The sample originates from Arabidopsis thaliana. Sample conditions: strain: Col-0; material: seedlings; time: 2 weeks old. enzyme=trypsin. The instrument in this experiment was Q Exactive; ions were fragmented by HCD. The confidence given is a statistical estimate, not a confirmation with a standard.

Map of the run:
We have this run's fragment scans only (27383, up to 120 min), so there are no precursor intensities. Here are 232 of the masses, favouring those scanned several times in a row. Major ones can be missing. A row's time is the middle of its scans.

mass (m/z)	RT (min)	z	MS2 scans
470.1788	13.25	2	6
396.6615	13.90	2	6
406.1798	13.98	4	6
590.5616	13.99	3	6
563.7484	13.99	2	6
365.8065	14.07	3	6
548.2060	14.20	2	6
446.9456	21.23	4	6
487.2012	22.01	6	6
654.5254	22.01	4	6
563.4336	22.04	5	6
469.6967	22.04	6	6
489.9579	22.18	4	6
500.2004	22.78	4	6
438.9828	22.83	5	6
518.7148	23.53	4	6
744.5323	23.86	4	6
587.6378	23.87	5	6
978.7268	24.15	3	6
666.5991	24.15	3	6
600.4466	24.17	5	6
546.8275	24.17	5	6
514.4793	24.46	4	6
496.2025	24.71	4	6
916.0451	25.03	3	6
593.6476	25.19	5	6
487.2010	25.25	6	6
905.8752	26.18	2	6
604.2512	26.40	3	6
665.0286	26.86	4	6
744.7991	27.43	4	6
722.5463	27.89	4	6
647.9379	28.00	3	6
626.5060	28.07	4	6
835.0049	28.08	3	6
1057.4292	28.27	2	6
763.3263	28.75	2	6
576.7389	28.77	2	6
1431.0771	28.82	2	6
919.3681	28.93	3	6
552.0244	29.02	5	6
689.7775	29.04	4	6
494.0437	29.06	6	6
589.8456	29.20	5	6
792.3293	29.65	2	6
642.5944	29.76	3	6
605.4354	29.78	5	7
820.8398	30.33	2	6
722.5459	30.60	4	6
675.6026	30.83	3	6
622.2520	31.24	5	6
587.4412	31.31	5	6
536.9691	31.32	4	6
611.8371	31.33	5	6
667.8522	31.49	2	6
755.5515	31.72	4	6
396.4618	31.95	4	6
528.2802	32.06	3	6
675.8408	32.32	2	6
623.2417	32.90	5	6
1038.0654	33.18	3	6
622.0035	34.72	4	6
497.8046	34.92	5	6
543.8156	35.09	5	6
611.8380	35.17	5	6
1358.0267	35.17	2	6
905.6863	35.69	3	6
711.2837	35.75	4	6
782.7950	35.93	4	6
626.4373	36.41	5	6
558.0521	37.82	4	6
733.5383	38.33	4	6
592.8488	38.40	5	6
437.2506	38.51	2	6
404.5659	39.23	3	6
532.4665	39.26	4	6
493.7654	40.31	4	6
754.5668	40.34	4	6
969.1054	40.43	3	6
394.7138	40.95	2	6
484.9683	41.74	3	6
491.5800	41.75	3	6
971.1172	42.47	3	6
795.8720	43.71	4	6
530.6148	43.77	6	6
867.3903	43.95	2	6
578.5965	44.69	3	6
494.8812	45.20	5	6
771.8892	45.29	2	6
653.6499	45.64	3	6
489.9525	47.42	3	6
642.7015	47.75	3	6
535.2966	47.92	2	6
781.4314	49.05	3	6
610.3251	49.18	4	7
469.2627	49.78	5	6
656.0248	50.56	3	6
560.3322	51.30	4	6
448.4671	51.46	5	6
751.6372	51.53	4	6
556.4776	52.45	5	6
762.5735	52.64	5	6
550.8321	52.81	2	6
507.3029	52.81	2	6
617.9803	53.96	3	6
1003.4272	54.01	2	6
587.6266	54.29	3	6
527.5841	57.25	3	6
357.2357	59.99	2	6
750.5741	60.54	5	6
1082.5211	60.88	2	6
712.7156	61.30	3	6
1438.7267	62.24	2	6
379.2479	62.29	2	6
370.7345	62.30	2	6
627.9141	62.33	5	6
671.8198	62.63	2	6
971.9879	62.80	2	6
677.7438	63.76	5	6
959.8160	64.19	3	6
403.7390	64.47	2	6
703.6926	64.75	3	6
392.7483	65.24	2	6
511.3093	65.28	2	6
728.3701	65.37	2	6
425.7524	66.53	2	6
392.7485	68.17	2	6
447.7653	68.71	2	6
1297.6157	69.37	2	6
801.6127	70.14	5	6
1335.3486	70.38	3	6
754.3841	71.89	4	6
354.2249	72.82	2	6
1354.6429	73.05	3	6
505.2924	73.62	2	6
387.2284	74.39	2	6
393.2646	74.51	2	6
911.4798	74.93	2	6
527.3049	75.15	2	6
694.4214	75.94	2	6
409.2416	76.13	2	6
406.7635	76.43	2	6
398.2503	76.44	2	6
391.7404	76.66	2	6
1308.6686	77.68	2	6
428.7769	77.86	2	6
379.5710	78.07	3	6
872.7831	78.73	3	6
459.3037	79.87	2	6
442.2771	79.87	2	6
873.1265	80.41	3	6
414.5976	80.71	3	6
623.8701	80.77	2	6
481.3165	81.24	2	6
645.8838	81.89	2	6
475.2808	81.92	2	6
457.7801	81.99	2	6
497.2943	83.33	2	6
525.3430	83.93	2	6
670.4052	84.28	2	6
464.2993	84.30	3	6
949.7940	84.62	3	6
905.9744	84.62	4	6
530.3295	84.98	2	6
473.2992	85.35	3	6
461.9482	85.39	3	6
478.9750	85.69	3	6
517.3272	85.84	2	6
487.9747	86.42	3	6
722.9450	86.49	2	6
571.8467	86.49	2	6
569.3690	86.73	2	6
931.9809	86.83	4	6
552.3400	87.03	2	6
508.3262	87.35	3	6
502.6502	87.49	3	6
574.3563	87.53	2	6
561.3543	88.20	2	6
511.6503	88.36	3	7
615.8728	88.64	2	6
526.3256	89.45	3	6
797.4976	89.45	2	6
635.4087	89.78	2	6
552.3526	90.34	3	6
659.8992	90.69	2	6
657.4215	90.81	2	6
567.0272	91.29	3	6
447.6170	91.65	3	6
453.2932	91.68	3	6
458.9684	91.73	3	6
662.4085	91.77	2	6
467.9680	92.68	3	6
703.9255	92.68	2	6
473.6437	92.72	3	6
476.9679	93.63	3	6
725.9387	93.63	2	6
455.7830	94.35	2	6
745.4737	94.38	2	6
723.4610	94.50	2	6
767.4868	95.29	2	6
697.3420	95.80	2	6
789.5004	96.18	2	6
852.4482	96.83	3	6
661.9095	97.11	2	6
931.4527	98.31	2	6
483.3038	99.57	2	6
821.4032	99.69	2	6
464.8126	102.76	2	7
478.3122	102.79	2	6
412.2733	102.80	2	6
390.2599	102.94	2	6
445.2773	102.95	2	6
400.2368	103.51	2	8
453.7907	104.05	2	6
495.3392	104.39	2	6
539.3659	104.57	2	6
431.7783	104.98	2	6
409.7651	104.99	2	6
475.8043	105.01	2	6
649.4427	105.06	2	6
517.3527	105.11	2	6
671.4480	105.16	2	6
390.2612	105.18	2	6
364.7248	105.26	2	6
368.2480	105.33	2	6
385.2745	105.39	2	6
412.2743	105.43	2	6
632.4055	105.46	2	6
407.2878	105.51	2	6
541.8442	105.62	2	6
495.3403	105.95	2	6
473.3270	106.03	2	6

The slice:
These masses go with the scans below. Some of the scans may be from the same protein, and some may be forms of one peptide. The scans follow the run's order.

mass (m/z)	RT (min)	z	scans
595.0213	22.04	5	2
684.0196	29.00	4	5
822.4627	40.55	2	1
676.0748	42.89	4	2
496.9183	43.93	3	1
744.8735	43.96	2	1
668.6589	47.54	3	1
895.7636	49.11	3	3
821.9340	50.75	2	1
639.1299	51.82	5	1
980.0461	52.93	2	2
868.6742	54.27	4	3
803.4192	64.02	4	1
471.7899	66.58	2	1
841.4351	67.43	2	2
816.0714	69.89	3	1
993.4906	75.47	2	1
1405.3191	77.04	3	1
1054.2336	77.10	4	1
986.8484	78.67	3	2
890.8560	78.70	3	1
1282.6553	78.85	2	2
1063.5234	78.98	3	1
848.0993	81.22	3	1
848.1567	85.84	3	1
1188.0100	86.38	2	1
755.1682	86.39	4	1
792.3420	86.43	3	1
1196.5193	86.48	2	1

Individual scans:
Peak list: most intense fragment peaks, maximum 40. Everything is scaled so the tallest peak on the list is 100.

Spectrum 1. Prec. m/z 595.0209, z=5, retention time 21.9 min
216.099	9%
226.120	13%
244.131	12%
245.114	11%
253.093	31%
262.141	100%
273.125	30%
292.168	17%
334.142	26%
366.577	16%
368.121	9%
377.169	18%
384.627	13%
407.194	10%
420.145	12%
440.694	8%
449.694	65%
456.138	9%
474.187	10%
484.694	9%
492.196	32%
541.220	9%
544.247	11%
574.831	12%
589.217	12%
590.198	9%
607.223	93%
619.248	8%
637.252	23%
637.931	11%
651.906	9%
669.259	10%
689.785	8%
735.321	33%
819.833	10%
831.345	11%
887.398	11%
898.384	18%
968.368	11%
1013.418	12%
Ranked matches: none found

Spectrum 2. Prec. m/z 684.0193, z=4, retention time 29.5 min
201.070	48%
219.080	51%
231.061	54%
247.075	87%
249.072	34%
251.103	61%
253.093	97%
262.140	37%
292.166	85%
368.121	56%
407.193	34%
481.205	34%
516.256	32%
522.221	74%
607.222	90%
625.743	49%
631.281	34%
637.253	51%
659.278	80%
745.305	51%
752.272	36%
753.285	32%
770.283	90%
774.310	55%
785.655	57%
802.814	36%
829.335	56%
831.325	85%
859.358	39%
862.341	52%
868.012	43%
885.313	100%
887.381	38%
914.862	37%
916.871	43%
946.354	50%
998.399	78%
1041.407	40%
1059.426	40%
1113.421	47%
Ranked matches: no peptide assigned

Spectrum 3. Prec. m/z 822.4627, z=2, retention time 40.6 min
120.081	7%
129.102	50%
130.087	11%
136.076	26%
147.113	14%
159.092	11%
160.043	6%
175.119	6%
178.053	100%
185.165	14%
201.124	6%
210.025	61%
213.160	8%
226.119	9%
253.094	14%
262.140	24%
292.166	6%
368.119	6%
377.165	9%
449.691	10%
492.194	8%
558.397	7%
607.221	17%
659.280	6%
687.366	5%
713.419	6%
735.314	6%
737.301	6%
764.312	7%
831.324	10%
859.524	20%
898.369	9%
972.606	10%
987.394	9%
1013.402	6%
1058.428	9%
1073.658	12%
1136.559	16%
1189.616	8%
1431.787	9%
Ranked matches: {"IVDNETISVDGKLIK": "90%"}
From: Glyceraldehyde-3-phosphate dehydrogenase GAPB, chloroplastic (GAPB, P25857)
Peak identities:
* 147.11 = y1+
* 558.40 = y5+
* 859.52 = y8+
* 972.61 = y9+
* 1073.66 = y10+
* 213.16 = b2+
* 129.10 = y1-H2O+
* 130.09 = y1-NH3+
* 185.17 = a2+

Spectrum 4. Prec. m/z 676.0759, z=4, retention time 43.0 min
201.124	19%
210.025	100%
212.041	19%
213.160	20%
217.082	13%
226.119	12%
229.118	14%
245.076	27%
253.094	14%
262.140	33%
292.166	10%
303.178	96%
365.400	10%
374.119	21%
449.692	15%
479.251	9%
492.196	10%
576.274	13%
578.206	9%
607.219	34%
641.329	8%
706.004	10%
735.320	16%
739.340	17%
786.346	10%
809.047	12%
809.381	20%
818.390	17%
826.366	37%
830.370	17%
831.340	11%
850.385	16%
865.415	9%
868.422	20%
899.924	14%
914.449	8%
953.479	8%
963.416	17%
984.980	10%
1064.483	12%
Ranked matches: {"VLDEEFGIVKGTM(+15.99)TTTHSYTGDQR": "99%"}
From: Glyceraldehyde-3-phosphate dehydrogenase GAPB, chloroplastic (GAPB, P25857)
Peak identities:
* 303.18 = y2+
* 576.27 = y5+
* 739.34 = y6+
* 826.37 = y7+
* 963.42 = y8+
* 1064.48 = y9+
* 786.35 = y14++
* 850.39 = y15++
* 899.92 = y16++
* 984.98 = y18++
* 706.00 = y19+++
* 830.37 = y22+++
* 213.16 = b2+
* 818.39 = y15-CH4SO++
* 374.12 = internal DEE

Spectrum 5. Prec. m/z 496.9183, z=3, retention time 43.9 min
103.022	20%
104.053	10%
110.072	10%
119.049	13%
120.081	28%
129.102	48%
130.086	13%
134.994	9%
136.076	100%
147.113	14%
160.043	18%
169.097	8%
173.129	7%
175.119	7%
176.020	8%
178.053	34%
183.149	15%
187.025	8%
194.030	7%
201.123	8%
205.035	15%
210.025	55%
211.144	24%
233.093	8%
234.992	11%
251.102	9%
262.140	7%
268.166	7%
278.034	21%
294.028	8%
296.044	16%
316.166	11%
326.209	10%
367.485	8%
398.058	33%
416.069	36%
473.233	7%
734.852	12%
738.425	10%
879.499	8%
Ranked matches: {"YDSMLGTFKAEVK": "60%", "none of these": "40%"}
From: Glyceraldehyde-3-phosphate dehydrogenase GAPB, chloroplastic (GAPB, P25857), if the peptide is right
Peak identities:
* 147.11 = y1+
* 879.50 = y8+
* 129.10 = y1-H2O+
* 130.09 = y1-NH3+
* 251.10 = a2+
* 104.05 = imm(M)
* 120.08 = imm(F)
* 136.08 = imm(Y)

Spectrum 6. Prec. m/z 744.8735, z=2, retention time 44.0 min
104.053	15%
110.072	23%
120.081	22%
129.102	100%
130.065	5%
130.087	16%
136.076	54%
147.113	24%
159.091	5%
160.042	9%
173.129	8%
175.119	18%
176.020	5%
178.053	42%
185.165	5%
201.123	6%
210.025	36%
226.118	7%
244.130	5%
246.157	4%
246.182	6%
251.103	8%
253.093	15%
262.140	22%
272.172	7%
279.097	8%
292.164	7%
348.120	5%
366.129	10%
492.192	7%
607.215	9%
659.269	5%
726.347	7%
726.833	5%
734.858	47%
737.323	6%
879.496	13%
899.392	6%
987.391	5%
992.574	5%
Ranked matches: {"YDSMLGTFKAEVK": "99%"}
From: Glyceraldehyde-3-phosphate dehydrogenase GAPB, chloroplastic (GAPB, P25857)
Peak identities:
* 147.11 = y1+
* 246.18 = y2+
* 879.50 = y8+
* 992.57 = y9+
* 279.10 = b2+
* 366.13 = b3+
* 129.10 = y1-H2O+
* 130.09 = y1-NH3+
* 348.12 = b3-H2O+
* 251.10 = a2+
* 104.05 = imm(M)
* 120.08 = imm(F)
* 136.08 = imm(Y)

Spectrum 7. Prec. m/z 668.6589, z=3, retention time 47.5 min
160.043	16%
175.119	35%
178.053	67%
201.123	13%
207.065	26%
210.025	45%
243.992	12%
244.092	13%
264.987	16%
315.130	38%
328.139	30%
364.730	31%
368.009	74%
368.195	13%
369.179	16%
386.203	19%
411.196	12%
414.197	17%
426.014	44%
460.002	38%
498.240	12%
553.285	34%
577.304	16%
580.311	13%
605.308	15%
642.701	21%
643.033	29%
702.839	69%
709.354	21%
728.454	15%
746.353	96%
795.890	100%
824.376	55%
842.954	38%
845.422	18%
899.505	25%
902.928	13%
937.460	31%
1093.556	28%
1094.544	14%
Ranked matches: {"AGADVVSPSDMMDGRVGAIR": "90%"}
From: Delta-aminolevulinic acid dehydratase 1, chloroplastic (HEMB1, Q9SFH9)
Peak identities:
* 175.12 = y1+
* 728.45 = y7+
* 364.73 = y7++
* 553.29 = y10++
* 702.84 = y13++
* 746.35 = y14++
* 795.89 = y15++
* 845.42 = y16++
* 902.93 = y17++
* 315.13 = b4+
* 414.20 = b5+
* 386.20 = a5+
* 244.09 = internal GAD

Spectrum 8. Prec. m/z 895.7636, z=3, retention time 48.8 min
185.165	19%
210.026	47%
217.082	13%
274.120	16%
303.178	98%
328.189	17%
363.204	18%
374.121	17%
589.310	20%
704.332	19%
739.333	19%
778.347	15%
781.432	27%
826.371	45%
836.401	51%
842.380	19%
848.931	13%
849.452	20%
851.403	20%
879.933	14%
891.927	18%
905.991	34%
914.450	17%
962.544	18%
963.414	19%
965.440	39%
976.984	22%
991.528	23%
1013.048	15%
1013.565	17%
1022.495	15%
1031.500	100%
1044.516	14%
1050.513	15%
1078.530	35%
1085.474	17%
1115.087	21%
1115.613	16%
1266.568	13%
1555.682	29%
Against scan 4, this peptide measures about 16.01 Da lighter. Recurring here: scan 4's y2+, y6+, y7+ and y8+. Shifted by that mass, divided by the ion's charge: scan 4's y14++ to 778.35, y15++ to 842.38, y16++ to 891.93, y18++ to 976.98.
Ranked matches: {"VLDEEFGIVKGTMTTTHSYTGDQR": "90%"}
From: Glyceraldehyde-3-phosphate dehydrogenase GAPB, chloroplastic (GAPB, P25857)
Peak identities:
* 303.18 = y2+
* 739.33 = y6+
* 826.37 = y7+
* 963.41 = y8+
* 1266.57 = y11+
* 1555.68 = y14+
* 778.35 = y14++
* 842.38 = y15++
* 891.93 = y16++
* 976.98 = y18++
* 1050.51 = y19++
* 328.19 = b3+
* 185.17 = a2+
* 374.12 = internal DEE

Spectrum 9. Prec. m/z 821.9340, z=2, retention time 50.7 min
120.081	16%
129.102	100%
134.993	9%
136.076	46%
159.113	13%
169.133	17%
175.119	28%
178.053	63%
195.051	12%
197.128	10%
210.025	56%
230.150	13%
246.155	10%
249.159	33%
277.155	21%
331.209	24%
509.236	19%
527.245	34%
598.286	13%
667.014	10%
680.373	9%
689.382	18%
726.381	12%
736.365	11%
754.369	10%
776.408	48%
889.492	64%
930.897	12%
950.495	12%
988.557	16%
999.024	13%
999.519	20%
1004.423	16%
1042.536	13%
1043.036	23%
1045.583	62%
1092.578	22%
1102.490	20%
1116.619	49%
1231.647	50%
Ranked matches: {"(-17.03)-QATKDAGVISGLNVMR": "99%"}
From: Heat shock 70 kDa protein 4 (HSP70-4, Q9LHA8)
Peak identities:
* 175.12 = y1+
* 689.38 = y6+
* 776.41 = y7+
* 889.49 = y8+
* 988.56 = y9+
* 1045.58 = y10+
* 1116.62 = y11+
* 1231.65 = y12+
* 680.37 = y13++
* 527.25 = b5+
* 598.29 = b6+
* 754.37 = b8+
* 509.24 = b5-H2O+
* 736.37 = b8-H2O+
* 726.38 = a8+
* 230.15 = internal TK

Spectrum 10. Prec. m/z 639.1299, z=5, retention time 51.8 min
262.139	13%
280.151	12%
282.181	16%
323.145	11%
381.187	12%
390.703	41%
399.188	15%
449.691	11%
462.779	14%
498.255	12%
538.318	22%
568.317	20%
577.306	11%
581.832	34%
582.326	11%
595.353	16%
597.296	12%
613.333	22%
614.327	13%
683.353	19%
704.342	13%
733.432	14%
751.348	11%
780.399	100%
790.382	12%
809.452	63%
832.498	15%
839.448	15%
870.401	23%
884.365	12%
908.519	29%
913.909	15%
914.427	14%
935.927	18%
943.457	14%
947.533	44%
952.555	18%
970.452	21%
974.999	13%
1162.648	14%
Ranked matches: {"LSVPVSDVKNVIIWGNHSSSQYPDVNHAK at M+1": "45%", "LSVPVSDVKN(+0.98)VIIWGNHSSSQYPDVNHAK": "15%", "none of these": "40%"}
The extra dalton could be deamidation or an isotope peak.
From: Malate dehydrogenase 1, cytoplasmic (MDH1, P93819), if the peptide is right
Peak identities under the best match:
* 568.32 = y5+
* 683.35 = y6+
* 780.40 = y7+
* 390.70 = y7++
* 943.46 = y8+
* 913.91 = y16++
* 970.45 = y17++
* 282.18 = b3-H2O+
* 323.15 = internal NHA
* 399.19 = internal PVSD
* 498.26 = internal PVSDV

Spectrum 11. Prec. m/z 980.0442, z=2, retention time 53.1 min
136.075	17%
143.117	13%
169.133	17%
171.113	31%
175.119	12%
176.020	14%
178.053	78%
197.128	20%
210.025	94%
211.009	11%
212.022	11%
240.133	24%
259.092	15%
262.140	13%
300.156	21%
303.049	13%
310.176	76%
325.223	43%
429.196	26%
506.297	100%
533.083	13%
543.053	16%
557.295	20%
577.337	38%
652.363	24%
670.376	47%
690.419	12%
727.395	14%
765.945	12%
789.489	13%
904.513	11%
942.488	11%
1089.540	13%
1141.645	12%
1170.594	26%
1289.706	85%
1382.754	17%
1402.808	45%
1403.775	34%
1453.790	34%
Ranked matches: {"VAEEKLGSQLDVLAPVKY": "99%"}
From: Large ribosomal subunit protein uL13z (RPL13AA, Q9SFU1)
Peak identities:
* 310.18 = y2+
* 506.30 = y4+
* 577.34 = y5+
* 690.42 = y6+
* 789.49 = y7+
* 904.51 = y8+
* 1289.71 = y12+
* 1402.81 = y13+
* 765.95 = y14++
* 171.11 = b2+
* 300.16 = b3+
* 429.20 = b4+
* 557.30 = b5+
* 670.38 = b6+
* 727.40 = b7+
* 942.49 = b9+
* 1170.59 = b11+
* 1382.75 = b13+
* 1453.79 = b14+
* 652.36 = b6-H2O+
* 143.12 = a2+
* 169.13 = internal PV-CO
* 197.13 = internal PV
* 259.09 = internal EE
* 325.22 = internal PVK
* 136.08 = imm(Y)

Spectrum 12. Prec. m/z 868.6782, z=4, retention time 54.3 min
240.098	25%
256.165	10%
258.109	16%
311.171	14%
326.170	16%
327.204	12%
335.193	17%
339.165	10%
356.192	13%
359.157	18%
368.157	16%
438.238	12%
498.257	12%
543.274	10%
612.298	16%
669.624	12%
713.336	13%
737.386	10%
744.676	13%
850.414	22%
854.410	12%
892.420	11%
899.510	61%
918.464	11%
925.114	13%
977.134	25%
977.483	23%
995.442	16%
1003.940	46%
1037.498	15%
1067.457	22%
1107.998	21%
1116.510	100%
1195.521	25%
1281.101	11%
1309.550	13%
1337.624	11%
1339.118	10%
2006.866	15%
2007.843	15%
Ranked matches: {"ITEQAGVVLTLDPKPIEGDWNGAGC(+57.02)HTNYSTK": "90%"}
From: Glutamine synthetase, chloroplastic/mitochondrial (GLN2, Q43127)
Peak identities:
* 335.19 = y3+
* 498.26 = y4+
* 612.30 = y5+
* 713.34 = y6+
* 850.41 = y7+
* 1067.46 = y9+
* 1195.52 = y11+
* 1309.55 = y12+
* 2006.87 = y18+
* 1003.94 = y18++
* 669.62 = y18+++
* 1116.51 = y20++
* 744.68 = y20+++
* 1281.10 = y23++
* 854.41 = y23+++
* 1337.62 = y24++
* 925.11 = y25+++
* 977.13 = y27+++
* 543.27 = b5+
* 995.44 = y18-NH3++
* 1108.00 = y20-NH3++
* 326.17 = b3-H2O+
* 240.10 = internal EQ-H2O
* 256.17 = internal GVV
* 258.11 = internal EQ
* 327.20 = internal AGVV
* 356.19 = internal QAGV
* 359.16 = internal TEQ

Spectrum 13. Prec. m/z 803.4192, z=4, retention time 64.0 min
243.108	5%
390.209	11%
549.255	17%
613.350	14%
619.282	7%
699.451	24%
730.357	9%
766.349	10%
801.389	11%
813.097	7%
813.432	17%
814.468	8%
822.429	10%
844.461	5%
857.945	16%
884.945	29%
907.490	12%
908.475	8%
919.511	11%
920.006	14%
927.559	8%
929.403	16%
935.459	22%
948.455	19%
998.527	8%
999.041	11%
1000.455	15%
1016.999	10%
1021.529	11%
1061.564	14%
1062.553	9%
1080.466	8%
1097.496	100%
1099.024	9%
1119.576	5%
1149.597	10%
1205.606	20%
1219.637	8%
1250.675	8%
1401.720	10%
Ranked matches: {"MREIAEAFLGSPVKNAVVTVPAYFNDSQR at M+1": "99%"}
From: Heat shock 70 kDa protein 4 (HSP70-4, Q9LHA8)
Peak identities:
* 390.21 = y3+
* 619.28 = y5+
* 766.35 = y6+
* 929.40 = y7+
* 1000.46 = y8+
* 1097.50 = y9+
* 549.26 = y9++
* 730.36 = b6+
* 801.39 = b7+
* 948.46 = b8+
* 1061.56 = b9+
* 1205.61 = b11+
* 1401.72 = b13+
* 822.43 = b15++
* 857.95 = b16++
* 907.49 = b17++
* 1080.47 = y9-NH3+
* 813.43 = b15-H2O++
* 998.53 = b19-H2O++
* 999.04 = b19-NH3++

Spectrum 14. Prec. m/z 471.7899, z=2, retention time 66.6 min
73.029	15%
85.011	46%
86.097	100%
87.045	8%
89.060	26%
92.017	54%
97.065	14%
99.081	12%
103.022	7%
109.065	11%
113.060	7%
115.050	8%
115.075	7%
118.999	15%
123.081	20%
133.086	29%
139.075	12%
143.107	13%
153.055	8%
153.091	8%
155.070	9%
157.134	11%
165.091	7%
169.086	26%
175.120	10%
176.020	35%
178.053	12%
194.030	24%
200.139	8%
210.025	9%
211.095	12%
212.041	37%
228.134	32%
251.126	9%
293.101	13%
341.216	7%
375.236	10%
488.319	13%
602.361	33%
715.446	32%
Ranked matches: {"(+43.01)-AILNLSLR": "85%", "none of these": "15%"}
From: Glutamine synthetase, chloroplastic/mitochondrial (GLN2, Q43127)
Peak identities:
* 175.12 = y1+
* 375.24 = y3+
* 488.32 = y4+
* 602.36 = y5+
* 715.45 = y6+
* 115.05 = b1+
* 228.13 = b2+
* 341.22 = b3+
* 200.14 = a2+
* 86.10 = imm(L/I)

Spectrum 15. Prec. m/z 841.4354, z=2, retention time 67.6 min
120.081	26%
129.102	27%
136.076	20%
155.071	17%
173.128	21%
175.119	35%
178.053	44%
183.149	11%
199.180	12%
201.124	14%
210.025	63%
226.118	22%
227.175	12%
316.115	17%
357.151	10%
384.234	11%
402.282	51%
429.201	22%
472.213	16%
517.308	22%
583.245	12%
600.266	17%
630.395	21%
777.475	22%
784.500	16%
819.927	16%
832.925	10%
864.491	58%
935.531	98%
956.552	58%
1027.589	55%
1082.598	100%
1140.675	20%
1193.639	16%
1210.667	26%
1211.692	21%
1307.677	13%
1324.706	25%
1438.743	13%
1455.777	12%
Ranked matches: {"KGGDAIYIGWVFNNK": "60%", "none of these": "40%"}
From: hypothetical protein (AT9943_LOCUS14856, A0A7G2EXR9), if the peptide is right
Peak identities:
* 1324.71 = y11+
* 429.20 = b5+
* 1307.68 = b12+
* 129.10 = y1-H2O+
* 226.12 = b3-NH3+
* 832.93 = p-NH3++
* 120.08 = imm(F)
* 136.08 = imm(Y)

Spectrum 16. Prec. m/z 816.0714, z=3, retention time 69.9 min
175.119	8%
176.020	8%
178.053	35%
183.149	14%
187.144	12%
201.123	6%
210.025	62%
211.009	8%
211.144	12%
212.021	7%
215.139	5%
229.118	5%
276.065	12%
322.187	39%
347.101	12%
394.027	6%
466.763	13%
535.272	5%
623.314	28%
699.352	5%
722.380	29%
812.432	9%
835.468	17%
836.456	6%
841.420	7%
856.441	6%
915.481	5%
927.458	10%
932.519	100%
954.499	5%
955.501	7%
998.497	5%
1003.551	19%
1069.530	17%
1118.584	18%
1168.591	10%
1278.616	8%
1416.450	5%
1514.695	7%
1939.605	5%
Ranked matches: {"AAN(+0.98)GPMKGILDVC(+57.02)DAPLVSVDFR": "90%"}
From: Glyceraldehyde-3-phosphate dehydrogenase GAPB, chloroplastic (GAPB, P25857)
Peak identities:
* 175.12 = y1+
* 322.19 = y2+
* 623.31 = y5+
* 722.38 = y6+
* 835.47 = y7+
* 932.52 = y8+
* 466.76 = y8++
* 1003.55 = y9+
* 1118.58 = y10+
* 1278.62 = y11+
* 841.42 = b9+
* 954.50 = b10+
* 1069.53 = b11+
* 535.27 = b11++
* 1168.59 = b12+
* 1514.70 = b15+
* 915.48 = y8-NH3+
* 183.15 = internal PL-CO
* 201.12 = internal LD-CO
* 211.14 = internal PL
* 229.12 = internal LD
* 276.07 = internal C(+57.02)D
* 347.10 = internal C(+57.02)DA

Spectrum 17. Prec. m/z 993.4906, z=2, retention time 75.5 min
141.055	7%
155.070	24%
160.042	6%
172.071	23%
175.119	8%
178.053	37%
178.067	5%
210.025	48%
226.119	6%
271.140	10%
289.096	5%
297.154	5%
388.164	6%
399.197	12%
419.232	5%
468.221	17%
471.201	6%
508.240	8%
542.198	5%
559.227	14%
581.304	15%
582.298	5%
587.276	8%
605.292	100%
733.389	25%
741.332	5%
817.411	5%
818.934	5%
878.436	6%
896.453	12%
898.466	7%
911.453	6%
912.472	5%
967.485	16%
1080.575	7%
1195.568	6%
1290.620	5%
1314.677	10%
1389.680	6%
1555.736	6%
Ranked matches: {"(+43.01)-QVQC(+57.02)ISFIAYKPPSFTG": "90%"}
From: Ribulose bisphosphate carboxylase small subunit 1A, chloroplastic (RBCS-1A, P10795)
Peak identities:
* 508.24 = y5+
* 605.29 = y6+
* 733.39 = y7+
* 896.45 = y8+
* 967.49 = y9+
* 1080.58 = y10+
* 1314.68 = y12+
* 172.07 = b1+
* 271.14 = b2+
* 399.20 = b3+
* 559.23 = b4+
* 587.28 = y6-H2O+
* 878.44 = y8-H2O+
* 542.20 = b4-NH3+
* 741.33 = b6-H2O+
* 289.10 = internal QC(+57.02)
* 388.16 = internal VQC(+57.02)
* 419.23 = internal SFIA

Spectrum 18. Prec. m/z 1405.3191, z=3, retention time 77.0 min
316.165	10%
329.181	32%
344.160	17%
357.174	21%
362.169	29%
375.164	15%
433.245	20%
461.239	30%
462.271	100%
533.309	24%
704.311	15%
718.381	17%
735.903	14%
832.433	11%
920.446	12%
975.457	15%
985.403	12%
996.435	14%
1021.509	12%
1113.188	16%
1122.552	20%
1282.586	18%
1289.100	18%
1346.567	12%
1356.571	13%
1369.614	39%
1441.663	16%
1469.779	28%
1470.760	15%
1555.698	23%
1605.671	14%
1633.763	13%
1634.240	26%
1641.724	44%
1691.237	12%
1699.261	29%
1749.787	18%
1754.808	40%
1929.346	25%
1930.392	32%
Ranked matches: {"GADIPTYVMGVNEQDYGHDVANIISNASC(+57.02)TTNC(+57.02)LAPFAK": "90%"}
From: Glyceraldehyde-3-phosphate dehydrogenase GAPB, chloroplastic (GAPB, P25857)
Peak identities:
* 462.27 = y4+
* 533.31 = y5+
* 1021.51 = y9+
* 1122.55 = y10+
* 1282.59 = y11+
* 1369.61 = y12+
* 1641.72 = y15+
* 1754.81 = y16+
* 1555.70 = y28++
* 1633.76 = y30++
* 1699.26 = y31++
* 1929.35 = y35++
* 357.17 = b4+
* 329.18 = a4+
* 316.17 = internal APF
* 344.16 = internal PTY-H2O
* 362.17 = internal PTY
* 461.24 = internal PTYV

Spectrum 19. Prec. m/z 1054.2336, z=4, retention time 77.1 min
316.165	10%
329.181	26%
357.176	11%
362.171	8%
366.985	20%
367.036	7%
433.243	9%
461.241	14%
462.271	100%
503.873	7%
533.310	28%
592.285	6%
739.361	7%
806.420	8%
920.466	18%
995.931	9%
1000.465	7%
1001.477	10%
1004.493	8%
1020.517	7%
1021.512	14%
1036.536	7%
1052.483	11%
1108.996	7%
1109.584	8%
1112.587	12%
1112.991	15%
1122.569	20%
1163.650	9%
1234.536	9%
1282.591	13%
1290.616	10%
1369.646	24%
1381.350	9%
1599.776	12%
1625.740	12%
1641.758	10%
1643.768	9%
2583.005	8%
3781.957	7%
Same neutral mass as scan 18, at another charge and at about the same time. The peaks in common include scan 18's b4+, y4+, y5+, y9+, y10+, y11+ and y15+.
Ranked matches: {"GADIPTYVMGVNEQDYGHDVANIISNASC(+57.02)TTNC(+57.02)LAPFAK": "90%"}
From: Glyceraldehyde-3-phosphate dehydrogenase GAPB, chloroplastic (GAPB, P25857)
Peak identities:
* 462.27 = y4+
* 533.31 = y5+
* 806.42 = y7+
* 920.47 = y8+
* 1021.51 = y9+
* 1122.57 = y10+
* 1282.59 = y11+
* 1641.76 = y15+
* 357.18 = b4+
* 1004.49 = y9-NH3+
* 329.18 = a4+
* 316.17 = internal APF
* 362.17 = internal PTY
* 461.24 = internal PTYV

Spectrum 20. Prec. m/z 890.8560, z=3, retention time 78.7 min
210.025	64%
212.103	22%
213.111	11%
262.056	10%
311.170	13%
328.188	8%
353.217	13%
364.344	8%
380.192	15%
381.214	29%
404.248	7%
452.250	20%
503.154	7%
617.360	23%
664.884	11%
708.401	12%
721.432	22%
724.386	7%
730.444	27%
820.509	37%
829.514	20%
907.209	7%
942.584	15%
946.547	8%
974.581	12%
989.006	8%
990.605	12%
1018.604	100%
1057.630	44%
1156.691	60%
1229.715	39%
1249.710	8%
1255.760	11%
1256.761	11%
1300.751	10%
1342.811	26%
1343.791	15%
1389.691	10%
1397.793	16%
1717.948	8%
Ranked matches: {"LN(-17.03)GIALRVPTPNVSVVDLVINVEKK": "70%", "none of these": "30%"}
From: Glyceraldehyde-3-phosphate dehydrogenase GAPB, chloroplastic (GAPB, P25857), if the peptide is right
Peak identities:
* 404.25 = y3+
* 617.36 = y5+
* 730.44 = y6+
* 829.51 = y7+
* 942.58 = y8+
* 1057.63 = y9+
* 1156.69 = y10+
* 1255.76 = y11+
* 1342.81 = y12+
* 381.21 = b4+
* 452.25 = b5+
* 721.43 = b7+
* 820.51 = b8+
* 1018.60 = b10+
* 1229.72 = b12+
* 664.88 = b13++
* 708.40 = b14++
* 1397.79 = b14-H2O+
* 353.22 = a4+
* 990.61 = a10+
* 212.10 = internal PN
* 311.17 = internal PNV
* 328.19 = internal VDL
* 1256.76 = y11+ isotope

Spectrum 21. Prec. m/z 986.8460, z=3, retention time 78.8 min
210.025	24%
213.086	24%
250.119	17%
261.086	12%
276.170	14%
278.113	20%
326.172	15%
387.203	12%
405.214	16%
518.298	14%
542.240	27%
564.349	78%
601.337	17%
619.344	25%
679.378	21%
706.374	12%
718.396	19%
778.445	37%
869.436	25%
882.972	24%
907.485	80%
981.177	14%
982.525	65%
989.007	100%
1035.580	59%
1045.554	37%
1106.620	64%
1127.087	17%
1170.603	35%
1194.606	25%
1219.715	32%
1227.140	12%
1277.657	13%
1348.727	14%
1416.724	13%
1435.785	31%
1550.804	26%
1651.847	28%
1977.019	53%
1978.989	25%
Ranked matches: {"KFETLSYLPDLTDSELAKEVDYLIR": "98%"}
From: Ribulose bisphosphate carboxylase small subunit 1A, chloroplastic (RBCS-1A, P10795)
Peak identities:
* 564.35 = y4+
* 679.38 = y5+
* 778.45 = y6+
* 907.49 = y7+
* 1035.58 = y8+
* 518.30 = y8++
* 1106.62 = y9+
* 1219.72 = y10+
* 1435.79 = y12+
* 718.40 = y12++
* 1550.80 = y13+
* 1651.85 = y14+
* 882.97 = y15++
* 1977.02 = y17+
* 989.01 = y17++
* 1045.55 = y18++
* 1127.09 = y19++
* 1170.60 = y20++
* 1227.14 = y21++
* 1277.66 = y22++
* 276.17 = b2+
* 405.21 = b3+
* 619.34 = b5+
* 706.37 = b6+
* 869.44 = b7+
* 982.53 = b8+
* 1194.61 = b10+
* 387.20 = b3-H2O+
* 601.34 = b5-H2O+
* 981.18 = p-NH3+++
* 213.09 = internal PD
* 326.17 = internal LPD

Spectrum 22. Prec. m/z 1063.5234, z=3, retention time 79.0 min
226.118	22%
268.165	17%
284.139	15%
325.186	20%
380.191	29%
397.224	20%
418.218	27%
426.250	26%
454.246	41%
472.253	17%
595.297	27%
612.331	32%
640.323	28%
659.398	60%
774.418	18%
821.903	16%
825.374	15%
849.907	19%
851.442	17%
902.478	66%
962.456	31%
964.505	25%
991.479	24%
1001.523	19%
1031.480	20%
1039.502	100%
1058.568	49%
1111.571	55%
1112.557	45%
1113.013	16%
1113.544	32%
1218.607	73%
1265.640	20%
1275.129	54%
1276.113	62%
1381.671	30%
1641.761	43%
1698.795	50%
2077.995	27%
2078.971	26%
Ranked matches: {"WPLGWPVGAFPGPQGPYYC(+57.02)GVGADKIWGR": "98%"}
From: Glutamine synthetase, chloroplastic/mitochondrial (GLN2, Q43127)
Peak identities:
* 418.22 = y3+
* 659.40 = y5+
* 774.42 = y6+
* 902.48 = y8+
* 1058.57 = y10+
* 1218.61 = y11+
* 1381.67 = y12+
* 1641.76 = y14+
* 1698.80 = y15+
* 849.91 = y15++
* 962.46 = y17++
* 2078.00 = y19+
* 1039.50 = y19++
* 1113.01 = y20++
* 1275.13 = y24++
* 284.14 = b2+
* 397.22 = b3+
* 454.25 = b4+
* 640.32 = b5+
* 964.51 = b9+
* 1111.57 = b10+
* 1265.64 = b12+
* 426.25 = a4+
* 612.33 = a5+
* 226.12 = internal PQ
* 268.17 = internal PLG
* 325.19 = internal PVGA
* 380.19 = internal PGPQ
* 472.25 = internal PVGAF

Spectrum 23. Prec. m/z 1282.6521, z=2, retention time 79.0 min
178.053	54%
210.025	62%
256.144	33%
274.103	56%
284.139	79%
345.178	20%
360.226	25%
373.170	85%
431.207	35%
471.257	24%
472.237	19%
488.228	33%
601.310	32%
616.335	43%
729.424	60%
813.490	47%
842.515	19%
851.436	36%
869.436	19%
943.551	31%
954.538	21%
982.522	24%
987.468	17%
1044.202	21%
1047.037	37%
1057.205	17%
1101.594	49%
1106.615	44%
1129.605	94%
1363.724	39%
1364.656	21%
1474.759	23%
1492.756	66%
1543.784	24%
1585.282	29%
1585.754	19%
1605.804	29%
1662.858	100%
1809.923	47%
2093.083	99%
Ranked matches: {"VSGEVPWFGIEQEYTLLQQNVK": "99%"}
From: Glutamine synthetase, chloroplastic/mitochondrial (GLN2, Q43127)
Peak identities:
* 360.23 = y3+
* 616.34 = y5+
* 729.42 = y6+
* 842.52 = y7+
* 943.55 = y8+
* 1106.62 = y9+
* 1363.72 = y11+
* 1492.76 = y12+
* 1662.86 = y14+
* 1809.92 = y15+
* 2093.08 = y17+
* 1047.04 = y17++
* 373.17 = b4+
* 472.24 = b5+
* 471.26 = y4-NH3+
* 1474.76 = y12-H2O+
* 345.18 = a4+
* 256.14 = internal PW-CO
* 274.10 = internal SGE
* 284.14 = internal PW
* 431.21 = internal PWF
* 488.23 = internal PWFG
* 601.31 = internal PWFGI

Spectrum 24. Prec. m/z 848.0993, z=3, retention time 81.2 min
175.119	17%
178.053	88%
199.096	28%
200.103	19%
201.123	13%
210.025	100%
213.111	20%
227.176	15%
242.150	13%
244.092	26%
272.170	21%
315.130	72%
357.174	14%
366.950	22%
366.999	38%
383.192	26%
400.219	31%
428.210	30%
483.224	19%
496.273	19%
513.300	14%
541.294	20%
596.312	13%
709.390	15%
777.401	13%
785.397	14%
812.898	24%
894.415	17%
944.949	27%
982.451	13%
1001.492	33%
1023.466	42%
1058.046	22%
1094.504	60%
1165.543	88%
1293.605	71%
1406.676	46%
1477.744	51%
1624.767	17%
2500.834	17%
Ranked matches: {"AGADIILTYFALQAATC(+57.02)LC(+57.02)GEKR": "99%"}
From: Delta-aminolevulinic acid dehydratase 1, chloroplastic (HEMB1, Q9SFH9)
Peak identities:
* 175.12 = y1+
* 1023.47 = y8+
* 1094.50 = y9+
* 1165.54 = y10+
* 1293.61 = y11+
* 1406.68 = y12+
* 1477.74 = y13+
* 1624.77 = y14+
* 812.90 = y14++
* 894.42 = y15++
* 944.95 = y16++
* 1001.49 = y17++
* 1058.05 = y18++
* 200.10 = b3+
* 315.13 = b4+
* 428.21 = b5+
* 541.29 = b6+
* 400.22 = a5+
* 513.30 = a6+
* 227.18 = internal II
* 242.15 = internal LQ
* 244.09 = internal GAD
* 357.17 = internal GADI
* 483.22 = internal TYFA

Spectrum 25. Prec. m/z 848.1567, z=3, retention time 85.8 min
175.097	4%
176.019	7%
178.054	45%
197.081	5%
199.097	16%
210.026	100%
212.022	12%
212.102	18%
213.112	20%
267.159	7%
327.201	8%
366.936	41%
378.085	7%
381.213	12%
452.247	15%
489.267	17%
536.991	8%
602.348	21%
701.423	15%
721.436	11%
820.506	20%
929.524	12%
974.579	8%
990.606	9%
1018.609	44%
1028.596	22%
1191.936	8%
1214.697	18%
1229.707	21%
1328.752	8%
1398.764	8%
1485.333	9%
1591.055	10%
Ranked matches: {"LN(-17.03)GIALRVPTPNVSVVDLVINVEK": "70%", "none of these": "30%"}
From: Glyceraldehyde-3-phosphate dehydrogenase GAPB, chloroplastic (GAPB, P25857), if the peptide is right
Peak identities:
* 489.27 = y4+
* 602.35 = y5+
* 701.42 = y6+
* 929.52 = y8+
* 1028.60 = y9+
* 1214.70 = y11+
* 381.21 = b4+
* 452.25 = b5+
* 721.44 = b7+
* 820.51 = b8+
* 1018.61 = b10+
* 1229.71 = b12+
* 1328.75 = b13+
* 1398.76 = b14-NH3+
* 990.61 = a10+
* 212.10 = internal PN
* 327.20 = internal VIN

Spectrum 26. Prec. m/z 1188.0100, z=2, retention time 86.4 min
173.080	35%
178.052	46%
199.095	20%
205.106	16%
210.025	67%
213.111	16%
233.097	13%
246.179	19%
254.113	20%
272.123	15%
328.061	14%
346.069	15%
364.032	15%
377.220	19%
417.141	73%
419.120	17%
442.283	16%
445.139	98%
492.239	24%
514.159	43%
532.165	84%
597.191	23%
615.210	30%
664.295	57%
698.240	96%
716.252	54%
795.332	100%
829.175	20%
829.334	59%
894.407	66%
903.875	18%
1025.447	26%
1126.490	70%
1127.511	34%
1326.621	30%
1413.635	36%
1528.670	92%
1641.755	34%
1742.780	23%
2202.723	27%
Ranked matches: {"C(+39.99)SDVSTTIDSSLTMVMGDDMVK": "70%", "none of these": "30%"}
From: Glyceraldehyde-3-phosphate dehydrogenase GAPB, chloroplastic (GAPB, P25857), if the peptide is right
Peak identities:
* 246.18 = y2+
* 377.22 = y3+
* 492.24 = y4+
* 664.30 = y6+
* 795.33 = y7+
* 894.41 = y8+
* 1025.45 = y9+
* 1126.49 = y10+
* 1326.62 = y12+
* 1413.64 = y13+
* 1528.67 = y14+
* 1641.76 = y15+
* 1742.78 = y16+
* 346.07 = b3+
* 445.14 = b4+
* 532.17 = b5+
* 328.06 = b3-H2O+
* 514.16 = b5-H2O+
* 615.21 = b6-H2O+
* 716.25 = b7-H2O+
* 829.33 = b8-H2O+
* 417.14 = a4+
* 233.10 = internal TM
* 419.12 = internal MGDD

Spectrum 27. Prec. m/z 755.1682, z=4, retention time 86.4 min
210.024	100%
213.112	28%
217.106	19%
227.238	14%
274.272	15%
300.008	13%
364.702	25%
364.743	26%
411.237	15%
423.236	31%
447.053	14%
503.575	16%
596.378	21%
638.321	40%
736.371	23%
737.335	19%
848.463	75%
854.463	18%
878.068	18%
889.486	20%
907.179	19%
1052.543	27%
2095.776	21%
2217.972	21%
Ranked matches: {"IGLAGLAVMGQNLALNIADKGFPISVYNR at M+2": "55%", "none of these": "45%"}
From: 6-phosphogluconate dehydrogenase, decarboxylating 3, chloroplastic (PGD3, Q9FFR3), if the peptide is right
Peak identities:
* 638.32 = y5+
* 848.46 = y7+
* 1052.54 = y9+
* 889.49 = y16++
* 596.38 = b7+

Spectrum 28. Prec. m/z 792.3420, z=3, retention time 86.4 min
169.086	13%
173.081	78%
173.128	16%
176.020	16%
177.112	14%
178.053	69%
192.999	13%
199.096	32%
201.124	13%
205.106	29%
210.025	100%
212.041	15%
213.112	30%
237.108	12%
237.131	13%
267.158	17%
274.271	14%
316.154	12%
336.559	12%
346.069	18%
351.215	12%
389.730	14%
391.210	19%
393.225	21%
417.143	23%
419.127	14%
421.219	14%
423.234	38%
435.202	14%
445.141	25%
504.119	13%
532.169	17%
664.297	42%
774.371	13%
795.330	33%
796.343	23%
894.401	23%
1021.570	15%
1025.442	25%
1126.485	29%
Ranked matches: {"C(+39.99)SDVSTTIDSSLTMVMGDDMVK": "40%", "none of these": "60%"}
From: Glyceraldehyde-3-phosphate dehydrogenase GAPB, chloroplastic (GAPB, P25857), if the peptide is right
Peak identities:
* 664.30 = y6+
* 795.33 = y7+
* 894.40 = y8+
* 1025.44 = y9+
* 1126.49 = y10+
* 346.07 = b3+
* 445.14 = b4+
* 532.17 = b5+
* 417.14 = a4+

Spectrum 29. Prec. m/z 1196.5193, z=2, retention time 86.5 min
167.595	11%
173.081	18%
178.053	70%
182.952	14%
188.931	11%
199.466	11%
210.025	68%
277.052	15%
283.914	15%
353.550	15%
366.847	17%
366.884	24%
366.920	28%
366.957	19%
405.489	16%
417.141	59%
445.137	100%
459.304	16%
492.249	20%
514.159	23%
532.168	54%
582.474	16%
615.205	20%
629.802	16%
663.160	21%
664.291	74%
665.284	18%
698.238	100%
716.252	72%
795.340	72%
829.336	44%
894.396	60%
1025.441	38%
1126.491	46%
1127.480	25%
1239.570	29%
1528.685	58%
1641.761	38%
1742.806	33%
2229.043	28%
Ranked matches: {"C(+57.02)SDVSTTIDSSLTMVMGDDMVK": "90%"}
From: Glyceraldehyde-3-phosphate dehydrogenase GAPB, chloroplastic (GAPB, P25857)
Peak identities:
* 492.25 = y4+
* 664.29 = y6+
* 795.34 = y7+
* 894.40 = y8+
* 1025.44 = y9+
* 1126.49 = y10+
* 1239.57 = y11+
* 1528.69 = y14+
* 1641.76 = y15+
* 1742.81 = y16+

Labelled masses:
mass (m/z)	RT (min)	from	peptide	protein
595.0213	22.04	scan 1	unassigned	-
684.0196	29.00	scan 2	unassigned	-
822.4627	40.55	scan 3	IVDNETISVDGKLIK	GAPB
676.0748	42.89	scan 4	VLDEEFGIVKGTM(+15.99)TTTHSYTGDQR	GAPB
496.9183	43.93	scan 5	YDSMLGTFKAEVK (uncertain)	GAPB, if the peptide is right
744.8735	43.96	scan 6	YDSMLGTFKAEVK	GAPB
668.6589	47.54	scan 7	AGADVVSPSDMMDGRVGAIR	HEMB1
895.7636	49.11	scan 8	VLDEEFGIVKGTMTTTHSYTGDQR	GAPB
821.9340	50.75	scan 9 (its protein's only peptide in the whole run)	(-17.03)-QATKDAGVISGLNVMR	HSP70-4 (rests on one peptide)
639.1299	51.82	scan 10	LSVPVSDVKNVIIWGNHSSSQYPDVNHAK at M+1 (only a guess)	MDH1, if the peptide is right
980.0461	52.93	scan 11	VAEEKLGSQLDVLAPVKY	RPL13AA
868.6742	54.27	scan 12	ITEQAGVVLTLDPKPIEGDWNGAGC(+57.02)HTNYSTK	GLN2
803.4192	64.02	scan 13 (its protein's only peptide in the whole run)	MREIAEAFLGSPVKNAVVTVPAYFNDSQR at M+1	HSP70-4 (rests on one peptide)
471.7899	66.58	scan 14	(+43.01)-AILNLSLR	GLN2
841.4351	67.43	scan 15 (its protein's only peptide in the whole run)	KGGDAIYIGWVFNNK (uncertain)	hypothetical protein (A0A7G2EXR9), if the peptide is right (rests on one peptide)
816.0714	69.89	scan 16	AAN(+0.98)GPMKGILDVC(+57.02)DAPLVSVDFR	GAPB
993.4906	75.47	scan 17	(+43.01)-QVQC(+57.02)ISFIAYKPPSFTG	RBCS-1A
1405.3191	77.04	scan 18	GADIPTYVMGVNEQDYGHDVANIISNASC(+57.02)TTNC(+57.02)LAPFAK	GAPB
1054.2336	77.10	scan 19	GADIPTYVMGVNEQDYGHDVANIISNASC(+57.02)TTNC(+57.02)LAPFAK	GAPB
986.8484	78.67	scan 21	KFETLSYLPDLTDSELAKEVDYLIR	RBCS-1A
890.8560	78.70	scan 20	LN(-17.03)GIALRVPTPNVSVVDLVINVEKK (uncertain)	GAPB, if the peptide is right
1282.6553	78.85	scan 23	VSGEVPWFGIEQEYTLLQQNVK	GLN2
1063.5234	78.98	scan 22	WPLGWPVGAFPGPQGPYYC(+57.02)GVGADKIWGR	GLN2
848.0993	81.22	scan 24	AGADIILTYFALQAATC(+57.02)LC(+57.02)GEKR	HEMB1
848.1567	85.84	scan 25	LN(-17.03)GIALRVPTPNVSVVDLVINVEK (uncertain)	GAPB, if the peptide is right
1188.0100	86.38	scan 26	C(+39.99)SDVSTTIDSSLTMVMGDDMVK (uncertain)	GAPB, if the peptide is right
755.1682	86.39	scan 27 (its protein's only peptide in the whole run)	IGLAGLAVMGQNLALNIADKGFPISVYNR at M+2 (uncertain)	PGD3, if the peptide is right (rests on one peptide)
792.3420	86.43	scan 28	C(+39.99)SDVSTTIDSSLTMVMGDDMVK (only a guess)	GAPB, if the peptide is right
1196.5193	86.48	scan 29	C(+57.02)SDVSTTIDSSLTMVMGDDMVK	GAPB

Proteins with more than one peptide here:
- Scans 3, 4, 6, 8, 16, 18, 19 and 29: 6 peptides of Glyceraldehyde-3-phosphate dehydrogenase GAPB, chloroplastic (GAPB, P25857). These scans cover residues 128-155, 207-269 and 348-392 of its 447 residues. Scans 5, 20, 25, 26 and 28 may belong here too.
- Scans 7 and 24: 2 peptides of Delta-aminolevulinic acid dehydratase 1, chloroplastic (HEMB1, Q9SFH9). These scans cover residues 260-279 and 408-430 of its 430 residues.
- Scans 9 and 13: 2 peptides of Heat shock 70 kDa protein 4 (HSP70-4, Q9LHA8). These scans cover residues 131-175 of its 650 residues.
- Scans 12, 14, 22 and 23: 4 peptides of Glutamine synthetase, chloroplastic/mitochondrial (GLN2, Q43127). These scans cover residues 177-227, 282-313 and 327-334 of its 430 residues.
- Scans 17 and 21: 2 peptides of Ribulose bisphosphate carboxylase small subunit 1A, chloroplastic (RBCS-1A, P10795). These scans cover residues 66-90 and 164-180 of its 180 residues.